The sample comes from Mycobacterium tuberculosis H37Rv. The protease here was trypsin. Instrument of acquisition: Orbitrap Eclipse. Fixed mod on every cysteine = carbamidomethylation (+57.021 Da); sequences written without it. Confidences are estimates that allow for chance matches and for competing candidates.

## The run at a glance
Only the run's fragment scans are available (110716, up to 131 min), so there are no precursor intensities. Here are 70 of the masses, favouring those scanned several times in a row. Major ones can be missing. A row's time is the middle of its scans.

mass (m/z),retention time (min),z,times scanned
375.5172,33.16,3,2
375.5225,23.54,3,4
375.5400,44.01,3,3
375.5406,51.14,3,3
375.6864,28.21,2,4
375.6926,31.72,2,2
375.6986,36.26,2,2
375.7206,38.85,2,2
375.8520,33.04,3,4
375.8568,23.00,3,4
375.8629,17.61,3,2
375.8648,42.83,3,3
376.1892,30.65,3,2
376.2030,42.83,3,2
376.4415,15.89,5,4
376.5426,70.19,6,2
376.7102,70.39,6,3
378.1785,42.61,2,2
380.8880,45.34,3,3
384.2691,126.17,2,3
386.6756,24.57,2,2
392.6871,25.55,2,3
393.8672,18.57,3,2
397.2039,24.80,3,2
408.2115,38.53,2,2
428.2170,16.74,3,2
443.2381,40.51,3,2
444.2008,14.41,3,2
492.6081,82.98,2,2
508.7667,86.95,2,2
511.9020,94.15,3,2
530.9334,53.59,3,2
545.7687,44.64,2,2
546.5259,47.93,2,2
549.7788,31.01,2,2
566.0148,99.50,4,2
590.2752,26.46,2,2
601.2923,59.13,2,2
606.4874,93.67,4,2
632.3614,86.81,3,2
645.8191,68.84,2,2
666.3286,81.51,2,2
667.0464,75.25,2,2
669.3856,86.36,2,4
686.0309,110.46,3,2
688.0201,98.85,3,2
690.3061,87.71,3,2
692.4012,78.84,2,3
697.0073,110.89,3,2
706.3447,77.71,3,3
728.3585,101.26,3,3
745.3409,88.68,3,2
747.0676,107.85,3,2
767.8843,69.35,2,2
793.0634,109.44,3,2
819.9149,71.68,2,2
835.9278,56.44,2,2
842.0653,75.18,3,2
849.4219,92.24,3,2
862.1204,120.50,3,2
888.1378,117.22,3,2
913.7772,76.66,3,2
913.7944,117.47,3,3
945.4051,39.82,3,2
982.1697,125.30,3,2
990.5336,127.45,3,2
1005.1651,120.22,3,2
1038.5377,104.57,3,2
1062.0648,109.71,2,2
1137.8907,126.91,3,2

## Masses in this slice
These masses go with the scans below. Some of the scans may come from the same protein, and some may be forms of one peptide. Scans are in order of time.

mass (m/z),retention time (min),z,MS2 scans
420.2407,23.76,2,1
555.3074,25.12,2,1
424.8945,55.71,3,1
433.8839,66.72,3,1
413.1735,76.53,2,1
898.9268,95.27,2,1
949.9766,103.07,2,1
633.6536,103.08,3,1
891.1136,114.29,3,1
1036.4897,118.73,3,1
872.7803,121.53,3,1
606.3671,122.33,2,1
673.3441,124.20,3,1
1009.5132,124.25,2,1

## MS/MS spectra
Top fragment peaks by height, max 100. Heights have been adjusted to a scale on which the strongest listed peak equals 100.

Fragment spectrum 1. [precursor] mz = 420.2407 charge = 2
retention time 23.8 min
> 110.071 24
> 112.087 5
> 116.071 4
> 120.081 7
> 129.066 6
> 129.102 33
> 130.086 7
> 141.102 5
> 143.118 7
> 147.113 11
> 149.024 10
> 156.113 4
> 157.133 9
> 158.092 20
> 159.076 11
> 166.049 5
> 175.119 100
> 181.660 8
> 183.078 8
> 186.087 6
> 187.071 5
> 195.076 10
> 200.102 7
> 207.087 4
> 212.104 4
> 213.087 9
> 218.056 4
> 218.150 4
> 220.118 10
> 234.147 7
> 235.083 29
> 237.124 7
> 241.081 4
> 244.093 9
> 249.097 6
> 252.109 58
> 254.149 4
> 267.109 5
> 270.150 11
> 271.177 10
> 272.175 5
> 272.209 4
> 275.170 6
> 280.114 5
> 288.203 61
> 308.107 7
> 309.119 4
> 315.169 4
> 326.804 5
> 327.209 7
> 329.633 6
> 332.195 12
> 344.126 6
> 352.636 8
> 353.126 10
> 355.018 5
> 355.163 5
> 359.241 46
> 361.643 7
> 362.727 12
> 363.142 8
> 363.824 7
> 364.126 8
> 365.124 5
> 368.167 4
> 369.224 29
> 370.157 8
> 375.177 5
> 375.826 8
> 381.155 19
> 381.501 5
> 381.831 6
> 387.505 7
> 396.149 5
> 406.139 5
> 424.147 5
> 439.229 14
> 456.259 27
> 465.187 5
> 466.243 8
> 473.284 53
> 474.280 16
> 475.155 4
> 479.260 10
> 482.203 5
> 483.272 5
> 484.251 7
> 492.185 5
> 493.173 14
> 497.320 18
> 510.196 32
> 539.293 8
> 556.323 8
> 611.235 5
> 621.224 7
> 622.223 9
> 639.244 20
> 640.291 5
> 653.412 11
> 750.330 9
Candidate peptides:
1. DAGVKPPR (confidence 0.99)
What each peak is: 112.087 [Imm-R-NH3], 158.092 [y1-NH3], 159.076 [a2], 175.119 [y1], 187.071 [b2], 244.093 [b3], 272.175 [y2], 327.209 [y6++], 362.727 [y7++], 369.224 [y3], 497.320 [y4], 653.412 [y6]
Probably mixed in: NHEEEM[+15.9949]NALR (3+), giving 252.109 [b2], 288.203 [y2], 359.241 [y3], 381.155 [b3], 473.284 [y4], 510.196 [b4]

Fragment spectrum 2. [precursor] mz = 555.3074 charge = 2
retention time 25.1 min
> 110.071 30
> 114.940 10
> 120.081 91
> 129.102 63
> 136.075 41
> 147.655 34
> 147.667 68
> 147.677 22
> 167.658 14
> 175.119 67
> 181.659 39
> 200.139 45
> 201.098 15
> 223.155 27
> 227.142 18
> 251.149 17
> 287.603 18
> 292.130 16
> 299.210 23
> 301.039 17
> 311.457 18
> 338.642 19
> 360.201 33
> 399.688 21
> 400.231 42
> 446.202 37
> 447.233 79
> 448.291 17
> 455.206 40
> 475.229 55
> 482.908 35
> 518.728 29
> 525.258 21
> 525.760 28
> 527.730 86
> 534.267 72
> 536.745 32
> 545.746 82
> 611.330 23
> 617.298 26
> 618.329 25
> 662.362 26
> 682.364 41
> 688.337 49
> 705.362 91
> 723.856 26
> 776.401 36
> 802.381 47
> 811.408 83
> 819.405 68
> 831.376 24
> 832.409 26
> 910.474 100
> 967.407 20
Candidate peptides:
1. AKVEALEHGR (confidence 0.99)
What each peak is: 110.071 [Imm-H], 175.119 [y1], 200.139 [b2], 299.210 [b3], 447.233 [y8-NH3++], 611.330 [y5], 682.364 [y6], 811.408 [y7], 910.474 [y8]

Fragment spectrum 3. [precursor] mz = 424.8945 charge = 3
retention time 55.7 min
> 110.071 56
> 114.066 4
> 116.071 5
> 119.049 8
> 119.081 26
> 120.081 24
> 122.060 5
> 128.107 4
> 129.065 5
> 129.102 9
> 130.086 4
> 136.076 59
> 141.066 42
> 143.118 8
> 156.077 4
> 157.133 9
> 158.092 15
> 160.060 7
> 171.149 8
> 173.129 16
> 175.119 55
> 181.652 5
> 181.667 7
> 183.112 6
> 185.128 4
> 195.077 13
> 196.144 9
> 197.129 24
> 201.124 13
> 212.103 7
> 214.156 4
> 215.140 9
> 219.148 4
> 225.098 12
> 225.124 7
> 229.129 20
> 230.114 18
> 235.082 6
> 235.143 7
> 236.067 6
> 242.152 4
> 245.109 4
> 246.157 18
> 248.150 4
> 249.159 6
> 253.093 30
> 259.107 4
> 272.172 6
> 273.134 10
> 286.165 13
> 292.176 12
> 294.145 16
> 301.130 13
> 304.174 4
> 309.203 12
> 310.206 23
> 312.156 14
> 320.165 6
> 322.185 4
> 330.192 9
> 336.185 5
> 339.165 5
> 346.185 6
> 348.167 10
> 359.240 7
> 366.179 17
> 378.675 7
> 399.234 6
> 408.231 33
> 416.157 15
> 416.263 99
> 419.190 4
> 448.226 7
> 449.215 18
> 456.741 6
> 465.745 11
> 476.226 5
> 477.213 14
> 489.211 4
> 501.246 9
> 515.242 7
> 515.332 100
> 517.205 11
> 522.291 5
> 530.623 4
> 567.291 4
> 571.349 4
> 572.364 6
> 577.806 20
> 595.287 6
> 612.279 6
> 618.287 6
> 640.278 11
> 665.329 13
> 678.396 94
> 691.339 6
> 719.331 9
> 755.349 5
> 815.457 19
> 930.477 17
Candidate peptides: unassigned

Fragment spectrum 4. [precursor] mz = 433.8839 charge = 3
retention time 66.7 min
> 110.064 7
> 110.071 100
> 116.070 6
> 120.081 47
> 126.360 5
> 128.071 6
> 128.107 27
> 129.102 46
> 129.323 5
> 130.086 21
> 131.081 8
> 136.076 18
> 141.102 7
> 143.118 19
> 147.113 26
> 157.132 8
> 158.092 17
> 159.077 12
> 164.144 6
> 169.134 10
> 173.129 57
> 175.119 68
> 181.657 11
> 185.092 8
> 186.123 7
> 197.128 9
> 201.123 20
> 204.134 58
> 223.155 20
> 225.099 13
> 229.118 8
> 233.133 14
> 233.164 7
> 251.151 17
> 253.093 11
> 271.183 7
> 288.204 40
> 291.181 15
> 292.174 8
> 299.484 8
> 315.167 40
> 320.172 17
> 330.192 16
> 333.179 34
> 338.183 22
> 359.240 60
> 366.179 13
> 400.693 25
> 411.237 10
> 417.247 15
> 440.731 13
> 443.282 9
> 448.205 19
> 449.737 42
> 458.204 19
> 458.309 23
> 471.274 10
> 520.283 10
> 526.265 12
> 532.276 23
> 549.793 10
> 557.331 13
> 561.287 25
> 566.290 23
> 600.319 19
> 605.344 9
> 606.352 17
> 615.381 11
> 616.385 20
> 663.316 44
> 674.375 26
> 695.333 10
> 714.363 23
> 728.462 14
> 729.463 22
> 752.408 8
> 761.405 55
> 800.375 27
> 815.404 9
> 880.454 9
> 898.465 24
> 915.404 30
Candidate peptides:
1. TGIIDHMDEIR (confidence 0.99)
What each peak is: 110.071 [Imm-H], 131.081 [a2], 158.092 [y1-NH3], 159.077 [b2], 175.119 [y1], 288.204 [y2], 366.179 [IDH internal], 400.693 [y6++], 417.247 [y3], 458.204 [y7++], 532.276 [y4], 663.316 [y5], 800.375 [y6], 915.404 [y7]

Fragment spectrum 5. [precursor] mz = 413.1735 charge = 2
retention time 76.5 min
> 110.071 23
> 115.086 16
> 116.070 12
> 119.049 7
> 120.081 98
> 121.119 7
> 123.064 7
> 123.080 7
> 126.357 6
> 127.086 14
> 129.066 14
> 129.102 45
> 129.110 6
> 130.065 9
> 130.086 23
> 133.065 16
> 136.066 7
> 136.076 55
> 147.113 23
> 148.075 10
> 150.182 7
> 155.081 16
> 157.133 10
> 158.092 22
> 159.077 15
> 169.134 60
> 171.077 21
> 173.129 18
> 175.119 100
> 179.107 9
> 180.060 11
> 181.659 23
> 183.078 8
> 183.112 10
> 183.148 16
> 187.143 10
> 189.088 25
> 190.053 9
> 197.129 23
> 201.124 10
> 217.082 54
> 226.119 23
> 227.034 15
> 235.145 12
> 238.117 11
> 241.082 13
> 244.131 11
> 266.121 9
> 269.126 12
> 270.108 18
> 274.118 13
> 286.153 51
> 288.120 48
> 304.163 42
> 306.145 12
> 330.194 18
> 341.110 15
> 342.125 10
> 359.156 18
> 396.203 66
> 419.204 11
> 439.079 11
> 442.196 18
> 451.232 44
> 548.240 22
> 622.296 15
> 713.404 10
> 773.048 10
Candidate peptides: unidentified

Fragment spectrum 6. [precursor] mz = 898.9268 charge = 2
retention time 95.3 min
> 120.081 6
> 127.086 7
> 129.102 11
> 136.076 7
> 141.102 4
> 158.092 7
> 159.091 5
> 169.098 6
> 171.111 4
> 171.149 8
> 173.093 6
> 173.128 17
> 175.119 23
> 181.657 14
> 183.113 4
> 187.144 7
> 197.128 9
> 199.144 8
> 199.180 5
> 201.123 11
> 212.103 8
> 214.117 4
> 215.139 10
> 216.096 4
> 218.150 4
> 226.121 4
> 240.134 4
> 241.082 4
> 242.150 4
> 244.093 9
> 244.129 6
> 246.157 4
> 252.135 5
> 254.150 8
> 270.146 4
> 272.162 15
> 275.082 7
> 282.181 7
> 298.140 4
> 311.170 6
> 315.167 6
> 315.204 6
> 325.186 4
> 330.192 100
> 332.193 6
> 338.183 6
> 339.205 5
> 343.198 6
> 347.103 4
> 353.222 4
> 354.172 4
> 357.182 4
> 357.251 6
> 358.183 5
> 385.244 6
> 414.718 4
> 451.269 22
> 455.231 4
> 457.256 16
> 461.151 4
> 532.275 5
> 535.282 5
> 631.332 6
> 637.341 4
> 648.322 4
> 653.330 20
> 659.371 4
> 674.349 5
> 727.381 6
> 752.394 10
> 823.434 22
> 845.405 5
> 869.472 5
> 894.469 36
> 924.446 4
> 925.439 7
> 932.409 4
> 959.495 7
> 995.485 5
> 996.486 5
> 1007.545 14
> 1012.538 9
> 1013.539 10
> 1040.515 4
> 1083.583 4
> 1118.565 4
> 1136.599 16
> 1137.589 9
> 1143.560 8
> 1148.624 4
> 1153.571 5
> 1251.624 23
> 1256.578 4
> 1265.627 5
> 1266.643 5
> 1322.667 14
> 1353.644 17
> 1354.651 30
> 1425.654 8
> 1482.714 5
Candidate peptides:
1. SLNCADELAAVSDIYR (confidence 0.99)
What each peak is: 136.076 [Imm-Y], 158.092 [y1-NH3], 173.128 [a2], 175.119 [y1], 183.113 [b2-H2O], 201.123 [b2], 242.150 [AAV internal], 298.140 [b3-NH3], 315.167 [b3], 338.183 [y2], 347.103 [CAD internal], 451.269 [y3], 653.330 [y5], 752.394 [y6], 823.434 [y7], 894.469 [y8], 1007.545 [y9], 1136.599 [y10], 1251.624 [y11], 1322.667 [y12], 1482.714 [y13]

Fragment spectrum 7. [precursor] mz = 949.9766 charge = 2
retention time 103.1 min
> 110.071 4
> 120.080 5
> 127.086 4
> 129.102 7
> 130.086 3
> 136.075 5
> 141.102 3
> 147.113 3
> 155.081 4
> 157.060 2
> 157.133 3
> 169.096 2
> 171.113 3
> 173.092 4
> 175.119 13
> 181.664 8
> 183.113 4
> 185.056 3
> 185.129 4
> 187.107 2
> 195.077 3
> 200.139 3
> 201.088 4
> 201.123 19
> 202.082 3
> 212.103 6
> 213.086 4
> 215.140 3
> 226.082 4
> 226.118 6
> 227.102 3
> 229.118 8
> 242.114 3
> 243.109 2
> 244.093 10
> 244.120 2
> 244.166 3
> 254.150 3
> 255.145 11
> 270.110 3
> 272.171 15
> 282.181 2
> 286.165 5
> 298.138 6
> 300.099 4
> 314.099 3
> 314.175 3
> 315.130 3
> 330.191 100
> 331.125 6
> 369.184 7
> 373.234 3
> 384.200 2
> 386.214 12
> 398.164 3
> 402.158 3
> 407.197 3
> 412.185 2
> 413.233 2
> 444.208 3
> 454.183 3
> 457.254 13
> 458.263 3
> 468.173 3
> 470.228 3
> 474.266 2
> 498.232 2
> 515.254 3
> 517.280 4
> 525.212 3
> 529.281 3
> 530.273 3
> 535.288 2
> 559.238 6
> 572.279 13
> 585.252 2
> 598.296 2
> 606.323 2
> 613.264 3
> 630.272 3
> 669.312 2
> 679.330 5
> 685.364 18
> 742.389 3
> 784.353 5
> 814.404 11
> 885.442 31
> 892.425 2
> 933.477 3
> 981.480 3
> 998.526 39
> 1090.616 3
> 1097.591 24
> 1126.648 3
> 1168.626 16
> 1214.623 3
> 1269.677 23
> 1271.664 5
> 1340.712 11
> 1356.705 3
Candidate peptides:
1. DLSNEATAVIAEIGENPR (confidence 0.99)
What each peak is: 155.081 [AT-H2O internal], 157.133 [IA-CO internal], 171.113 [AV internal], 173.092 [AT internal], 175.119 [y1], 185.129 [IA internal], 201.088 [EA internal], 201.123 [a2], 202.082 [SN internal], 212.103 [NP internal], 226.082 [NE-H2O internal], 229.118 [b2], 244.093 [NE internal], 255.145 [y2-NH3], 272.171 [y2], 298.138 [b3-H2O], 315.130 [NEA internal], 331.125 [SNE internal], 369.184 [y3-NH3], 386.214 [y3], 398.164 [GENP internal], 412.185 [b4-H2O], 444.208 [LSNE internal], 498.232 [y4-NH3], 515.254 [y4], 559.238 [b5], 572.279 [y5], 630.272 [b6], 685.364 [y6], 784.353 [b8-H2O], 814.404 [y7], 885.442 [y8], 998.526 [y9], 1097.591 [y10], 1168.626 [y11], 1269.677 [y12], 1340.712 [y13]

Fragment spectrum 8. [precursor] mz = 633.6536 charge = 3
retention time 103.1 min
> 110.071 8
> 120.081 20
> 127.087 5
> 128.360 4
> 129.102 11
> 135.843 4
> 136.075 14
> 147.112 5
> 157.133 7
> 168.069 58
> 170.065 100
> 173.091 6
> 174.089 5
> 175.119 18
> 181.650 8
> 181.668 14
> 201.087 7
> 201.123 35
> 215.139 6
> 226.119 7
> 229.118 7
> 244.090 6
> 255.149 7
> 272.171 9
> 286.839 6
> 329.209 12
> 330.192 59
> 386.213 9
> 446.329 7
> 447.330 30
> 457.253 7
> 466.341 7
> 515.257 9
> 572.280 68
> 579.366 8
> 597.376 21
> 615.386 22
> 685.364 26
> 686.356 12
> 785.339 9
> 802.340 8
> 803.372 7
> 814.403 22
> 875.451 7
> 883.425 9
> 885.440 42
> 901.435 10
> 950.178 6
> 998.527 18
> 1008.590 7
Same neutral mass as scan 7, at another charge and at about the same time. Shared peaks include that scan's y2, y3, y4, y5, y6, y7, y8 and y9.
Candidate peptides:
1. DLSNEATAVIAEIGENPR (confidence 0.99)
What each peak is: 175.119 [y1], 201.123 [a2], 229.118 [b2], 255.149 [y2-NH3], 272.171 [y2], 386.213 [y3], 515.257 [y4], 572.280 [y5], 685.364 [y6], 785.339 [b8-NH3], 814.403 [y7], 883.425 [b9-H2O], 885.440 [y8], 901.435 [b9], 998.527 [y9]

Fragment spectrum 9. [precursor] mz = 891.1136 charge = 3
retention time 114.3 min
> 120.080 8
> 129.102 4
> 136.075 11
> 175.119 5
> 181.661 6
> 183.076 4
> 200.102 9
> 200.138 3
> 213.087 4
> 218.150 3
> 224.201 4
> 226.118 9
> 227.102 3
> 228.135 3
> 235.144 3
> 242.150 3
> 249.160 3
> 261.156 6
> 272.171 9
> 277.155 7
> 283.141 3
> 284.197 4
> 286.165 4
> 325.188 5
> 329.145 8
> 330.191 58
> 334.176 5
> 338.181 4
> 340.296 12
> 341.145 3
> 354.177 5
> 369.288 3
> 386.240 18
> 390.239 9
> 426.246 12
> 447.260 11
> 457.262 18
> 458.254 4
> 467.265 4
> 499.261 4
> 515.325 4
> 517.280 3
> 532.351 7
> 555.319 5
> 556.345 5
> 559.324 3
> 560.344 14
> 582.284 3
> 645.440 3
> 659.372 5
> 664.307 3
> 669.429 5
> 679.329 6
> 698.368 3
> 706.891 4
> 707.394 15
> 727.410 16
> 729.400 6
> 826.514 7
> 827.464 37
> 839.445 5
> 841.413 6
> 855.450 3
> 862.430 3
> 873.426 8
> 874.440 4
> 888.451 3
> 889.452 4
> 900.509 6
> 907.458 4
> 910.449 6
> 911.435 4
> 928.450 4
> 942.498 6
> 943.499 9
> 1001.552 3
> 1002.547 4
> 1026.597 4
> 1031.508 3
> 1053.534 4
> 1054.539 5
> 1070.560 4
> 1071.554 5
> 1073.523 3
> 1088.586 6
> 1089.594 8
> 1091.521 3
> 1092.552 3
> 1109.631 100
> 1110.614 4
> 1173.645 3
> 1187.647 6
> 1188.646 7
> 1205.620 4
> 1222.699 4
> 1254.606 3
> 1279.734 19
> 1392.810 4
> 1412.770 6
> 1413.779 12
Candidate peptides:
1. SHLAGDFLSYYDQFTQQIVAPAAK isolated at M+1 (confidence 0.90)
What each peak is: 120.080 [Imm-F], 129.102 [y1-H2O], 136.075 [Imm-Y], 200.138 [y2-H2O], 218.150 [y2], 338.181 [b3], 386.240 [y4], 556.345 [y6], 669.429 [y7], 841.413 [b8], 910.449 [b9-H2O], 928.450 [b9], 1026.597 [y10], 1091.521 [b10], 1173.645 [y11]

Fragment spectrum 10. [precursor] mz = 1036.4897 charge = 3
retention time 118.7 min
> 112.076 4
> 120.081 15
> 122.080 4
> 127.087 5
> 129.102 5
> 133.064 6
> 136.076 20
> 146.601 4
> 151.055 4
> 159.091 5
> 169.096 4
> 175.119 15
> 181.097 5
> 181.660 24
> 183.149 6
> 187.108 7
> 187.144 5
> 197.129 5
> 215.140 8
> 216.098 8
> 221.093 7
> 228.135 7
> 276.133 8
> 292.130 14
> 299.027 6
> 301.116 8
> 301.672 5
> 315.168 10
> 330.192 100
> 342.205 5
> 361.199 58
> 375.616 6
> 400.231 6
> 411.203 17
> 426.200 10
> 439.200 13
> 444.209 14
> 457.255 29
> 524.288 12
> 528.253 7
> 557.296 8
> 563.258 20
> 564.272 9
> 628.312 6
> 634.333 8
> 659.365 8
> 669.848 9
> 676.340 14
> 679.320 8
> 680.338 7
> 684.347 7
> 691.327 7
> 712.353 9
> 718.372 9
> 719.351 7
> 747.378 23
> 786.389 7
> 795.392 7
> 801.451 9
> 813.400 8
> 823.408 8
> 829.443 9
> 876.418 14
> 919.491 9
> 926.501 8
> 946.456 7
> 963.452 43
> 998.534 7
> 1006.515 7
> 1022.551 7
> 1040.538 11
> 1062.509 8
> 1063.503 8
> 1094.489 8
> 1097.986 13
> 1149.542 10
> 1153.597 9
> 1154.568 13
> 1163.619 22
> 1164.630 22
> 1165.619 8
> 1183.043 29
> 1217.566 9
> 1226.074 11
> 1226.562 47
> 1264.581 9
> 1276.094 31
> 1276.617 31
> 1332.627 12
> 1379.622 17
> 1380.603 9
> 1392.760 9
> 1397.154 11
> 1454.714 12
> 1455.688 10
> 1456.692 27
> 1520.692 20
Candidate peptides:
1. NTVEIVSGICECTAEAMQ[+0.9840]DLRDTLGPAR (confidence 0.75)
What each peak is: 175.119 [y1], 216.098 [b2], 315.168 [b3], 400.231 [y4], 426.200 [b4-H2O], 444.209 [b4], 557.296 [b5], 712.353 [y7-NH3], 1097.986 [y19++], 1183.043 [y21++], 1217.566 [y22-H2O++], 1226.562 [y22++], 1276.094 [y23++], 1332.627 [y24++], 1397.154 [y25++]

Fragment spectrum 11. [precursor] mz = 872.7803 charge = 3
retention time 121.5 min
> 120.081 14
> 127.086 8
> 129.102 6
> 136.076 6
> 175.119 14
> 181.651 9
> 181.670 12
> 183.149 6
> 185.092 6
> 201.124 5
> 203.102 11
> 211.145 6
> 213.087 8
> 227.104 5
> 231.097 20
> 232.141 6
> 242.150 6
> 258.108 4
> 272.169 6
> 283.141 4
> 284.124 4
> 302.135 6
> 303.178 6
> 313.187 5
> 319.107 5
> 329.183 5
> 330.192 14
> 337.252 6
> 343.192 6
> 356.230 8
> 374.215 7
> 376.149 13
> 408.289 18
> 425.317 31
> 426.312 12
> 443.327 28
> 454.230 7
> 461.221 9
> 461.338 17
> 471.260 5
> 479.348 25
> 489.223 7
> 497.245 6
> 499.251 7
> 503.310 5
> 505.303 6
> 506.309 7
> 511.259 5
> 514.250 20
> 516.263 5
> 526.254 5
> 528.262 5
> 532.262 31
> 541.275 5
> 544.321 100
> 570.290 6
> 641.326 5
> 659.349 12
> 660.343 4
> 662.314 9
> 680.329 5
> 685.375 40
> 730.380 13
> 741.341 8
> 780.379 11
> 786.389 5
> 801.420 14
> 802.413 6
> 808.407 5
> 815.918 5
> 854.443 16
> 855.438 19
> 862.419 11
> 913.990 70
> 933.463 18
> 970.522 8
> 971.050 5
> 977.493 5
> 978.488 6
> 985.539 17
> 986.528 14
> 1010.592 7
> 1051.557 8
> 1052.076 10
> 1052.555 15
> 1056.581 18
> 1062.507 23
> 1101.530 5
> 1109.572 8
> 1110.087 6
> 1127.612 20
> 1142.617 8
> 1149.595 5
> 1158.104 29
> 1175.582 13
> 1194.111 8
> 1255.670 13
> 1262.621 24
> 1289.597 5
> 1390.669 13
Candidate peptides:
1. TEAPDYLPVVLEFAATVDPEAGRR (confidence 0.90)
What each peak is: 120.081 [Imm-F], 136.076 [Imm-Y], 175.119 [y1], 203.102 [a2], 213.087 [b2-H2O], 231.097 [b2], 258.108 [EAG internal], 284.124 [b3-H2O], 302.135 [b3], 343.192 [y6++], 376.149 [PDY internal], 511.259 [PEAGR internal], 685.375 [y6], 815.918 [y15++], 913.990 [y17++], 970.522 [y18++], 1052.076 [y19++], 1109.572 [y20++], 1149.595 [y21-NH3++], 1158.104 [y21++]

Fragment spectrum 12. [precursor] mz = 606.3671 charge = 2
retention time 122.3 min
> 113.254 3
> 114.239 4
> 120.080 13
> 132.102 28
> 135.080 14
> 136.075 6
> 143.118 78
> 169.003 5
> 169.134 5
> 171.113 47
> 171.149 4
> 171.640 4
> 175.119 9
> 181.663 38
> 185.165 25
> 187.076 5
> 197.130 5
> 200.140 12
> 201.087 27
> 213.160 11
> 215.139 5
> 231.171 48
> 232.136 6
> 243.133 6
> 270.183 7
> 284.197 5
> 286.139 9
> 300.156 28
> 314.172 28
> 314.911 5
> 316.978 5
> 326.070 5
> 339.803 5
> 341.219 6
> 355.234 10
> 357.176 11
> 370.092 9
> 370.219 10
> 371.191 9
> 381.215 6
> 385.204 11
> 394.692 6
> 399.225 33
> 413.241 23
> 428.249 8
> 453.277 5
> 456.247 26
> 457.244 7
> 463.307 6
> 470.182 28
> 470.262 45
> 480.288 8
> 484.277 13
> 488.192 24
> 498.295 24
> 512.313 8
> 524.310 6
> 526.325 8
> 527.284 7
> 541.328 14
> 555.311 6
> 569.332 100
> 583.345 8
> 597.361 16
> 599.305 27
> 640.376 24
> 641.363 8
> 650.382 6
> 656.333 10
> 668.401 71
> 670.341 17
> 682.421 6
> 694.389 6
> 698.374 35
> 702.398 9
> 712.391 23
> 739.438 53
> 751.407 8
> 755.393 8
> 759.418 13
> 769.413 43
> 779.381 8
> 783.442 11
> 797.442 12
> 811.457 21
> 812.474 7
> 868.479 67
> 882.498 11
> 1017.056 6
Candidate peptides:
1. AVVDALVAELVI (confidence 0.99)
What each peak is: 132.102 [y1], 143.118 [a2], 171.113 [b2], 213.160 [y2-H2O], 231.171 [y2], 270.183 [b3], 284.197 [ALV internal], 286.139 [VDA internal], 300.156 [DAL internal], 314.172 [VVD internal], 355.234 [ALVA internal], 385.204 [b4], 399.225 [VDAL internal], 413.241 [LVAE internal], 428.249 [a5], 456.247 [b5], 526.325 [y5-H2O], 569.332 [b6], 597.361 [p-H2O++], 650.382 [b7-H2O], 668.401 [b7], 739.438 [b8], 868.479 [b9]

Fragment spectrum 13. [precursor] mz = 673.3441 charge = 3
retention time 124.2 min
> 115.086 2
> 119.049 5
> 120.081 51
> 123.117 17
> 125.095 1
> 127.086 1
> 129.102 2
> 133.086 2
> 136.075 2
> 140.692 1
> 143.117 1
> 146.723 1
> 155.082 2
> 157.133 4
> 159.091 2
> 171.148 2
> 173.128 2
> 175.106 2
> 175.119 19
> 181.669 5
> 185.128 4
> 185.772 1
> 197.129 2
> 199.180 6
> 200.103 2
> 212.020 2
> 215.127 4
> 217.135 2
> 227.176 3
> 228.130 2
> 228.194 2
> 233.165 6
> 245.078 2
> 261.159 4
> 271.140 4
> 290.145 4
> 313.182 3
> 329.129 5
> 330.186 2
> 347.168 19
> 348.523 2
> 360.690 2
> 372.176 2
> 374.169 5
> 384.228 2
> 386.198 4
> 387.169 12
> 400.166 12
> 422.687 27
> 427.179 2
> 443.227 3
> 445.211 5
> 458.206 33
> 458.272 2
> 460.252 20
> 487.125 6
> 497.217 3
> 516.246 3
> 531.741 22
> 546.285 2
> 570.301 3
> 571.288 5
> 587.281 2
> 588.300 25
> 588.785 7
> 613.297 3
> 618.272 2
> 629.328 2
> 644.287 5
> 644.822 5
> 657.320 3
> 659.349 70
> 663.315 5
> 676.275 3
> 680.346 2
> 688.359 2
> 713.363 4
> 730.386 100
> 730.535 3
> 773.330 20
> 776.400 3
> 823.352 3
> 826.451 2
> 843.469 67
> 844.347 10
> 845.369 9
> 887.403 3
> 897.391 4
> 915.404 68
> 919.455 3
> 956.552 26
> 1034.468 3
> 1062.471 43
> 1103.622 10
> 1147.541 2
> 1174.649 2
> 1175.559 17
Candidate peptides:
1. CPAAPFEAAFLIAAQLGDR (confidence 0.95)
What each peak is: 120.081 [Imm-F], 157.133 [IA-CO internal], 175.119 [y1], 185.128 [IA internal], 199.180 [LI-CO internal], 200.103 [AQ internal], 227.176 [LI internal], 233.165 [FL-CO internal], 261.159 [FL internal], 271.140 [AAQ internal], 290.145 [y2], 329.129 [b3], 347.168 [y3], 374.169 [PFE internal], 384.228 [IAAQ internal], 400.166 [b4], 443.227 [y4-NH3], 445.211 [APFE internal], 460.252 [y4], 497.217 [b5], 516.246 [PFEAA internal], 570.301 [y5-H2O], 571.288 [y5-NH3], 613.297 [PAAPFE internal], 644.287 [b6], 659.349 [y6], 663.315 [PFEAAF internal], 713.363 [y7-NH3], 730.386 [y7], 773.330 [b7], 843.469 [y8], 887.403 [a9], 897.391 [b9-H2O], 915.404 [b9], 956.552 [y9], 1062.471 [b10], 1103.622 [y10], 1174.649 [y11], 1175.559 [b11]

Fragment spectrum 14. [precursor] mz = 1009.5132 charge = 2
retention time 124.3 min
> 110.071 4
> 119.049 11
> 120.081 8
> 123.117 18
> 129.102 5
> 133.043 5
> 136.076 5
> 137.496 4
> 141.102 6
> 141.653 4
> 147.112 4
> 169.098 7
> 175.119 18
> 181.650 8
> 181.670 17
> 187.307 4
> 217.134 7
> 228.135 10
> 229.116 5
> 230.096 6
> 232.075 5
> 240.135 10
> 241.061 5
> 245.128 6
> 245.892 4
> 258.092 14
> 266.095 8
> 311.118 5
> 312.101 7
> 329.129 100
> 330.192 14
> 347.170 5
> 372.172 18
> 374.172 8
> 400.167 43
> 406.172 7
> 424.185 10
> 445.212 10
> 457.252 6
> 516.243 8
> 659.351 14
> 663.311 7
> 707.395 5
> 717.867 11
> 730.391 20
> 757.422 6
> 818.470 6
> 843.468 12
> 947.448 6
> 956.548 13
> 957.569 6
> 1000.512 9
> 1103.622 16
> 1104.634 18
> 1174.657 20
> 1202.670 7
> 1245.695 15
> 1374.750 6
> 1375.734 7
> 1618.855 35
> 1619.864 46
The same neutral mass as scan 13, in a different charge state and at about the same time. Recurring here: scan 13's y1, y3, y6, y7, y8, y9, y10 and y11.
Candidate peptides:
1. CPAAPFEAAFLIAAQLGDR (confidence 0.99)
What each peak is: 120.081 [Imm-F], 133.043 [a1], 141.102 [PA-CO internal], 169.098 [PA internal], 175.119 [y1], 217.134 [PF-CO internal], 230.096 [a2], 240.135 [PAA internal], 245.128 [PF internal], 258.092 [b2], 311.118 [b3-H2O], 329.129 [b3], 347.170 [y3], 372.172 [a4], 374.172 [PFE internal], 400.167 [b4], 445.212 [APFE internal], 516.243 [PFEAA internal], 659.351 [y6], 663.311 [PFEAAF internal], 730.391 [y7], 843.468 [y8], 956.548 [y9], 1000.512 [p-H2O++], 1103.622 [y10], 1104.634 [y10 isotope], 1174.657 [y11], 1245.695 [y12], 1374.750 [y13], 1618.855 [y15], 1619.864 [y15 isotope]

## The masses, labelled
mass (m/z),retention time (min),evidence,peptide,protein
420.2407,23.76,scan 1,DAGVKPPR,narJ
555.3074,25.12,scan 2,AKVEALEHGR,Possible dehydrogenase/reductase (O07255)
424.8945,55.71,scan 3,unlabelled,-
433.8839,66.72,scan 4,TGIIDHMDEIR,Rv0433
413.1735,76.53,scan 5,unlabelled,-
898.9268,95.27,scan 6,SLNCADELAAVSDIYR,Rv0433
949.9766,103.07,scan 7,DLSNEATAVIAEIGENPR,Rv0433
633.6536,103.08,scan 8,DLSNEATAVIAEIGENPR,Rv0433
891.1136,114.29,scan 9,SHLAGDFLSYYDQFTQQIVAPAAK isolated at M+1,Rv1362c
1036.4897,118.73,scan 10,NTVEIVSGICECTAEAMQ[+0.9840]DLRDTLGPAR (uncertain),"Rv0433, if the peptide is right"
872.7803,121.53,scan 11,TEAPDYLPVVLEFAATVDPEAGRR,narJ
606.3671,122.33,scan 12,AVVDALVAELVI,Rv0433
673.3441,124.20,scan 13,CPAAPFEAAFLIAAQLGDR,Possible dehydrogenase/reductase (O07255)
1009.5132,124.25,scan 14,CPAAPFEAAFLIAAQLGDR,Possible dehydrogenase/reductase (O07255)

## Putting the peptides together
- Scans 1 and 11: 2 peptides of Probable respiratory nitrate reductase (Delta chain) NarJ (narJ, O06561). These scans cover residues 95-126 of its 201 residues.
- Scans 2, 13 and 14: 2 peptides of Possible dehydrogenase/reductase (Rv0331, O07255). These scans cover residues 139-148 and 160-178 of its 388 residues.
- Scans 4, 6, 7, 8 and 12: 4 peptides of Putative glutamate--cysteine ligase 2 (Rv0433, P9WPK9). These scans cover residues 35-52, 217-227, 329-344 and 365-376 of its 376 residues. Scan 10 may belong here too.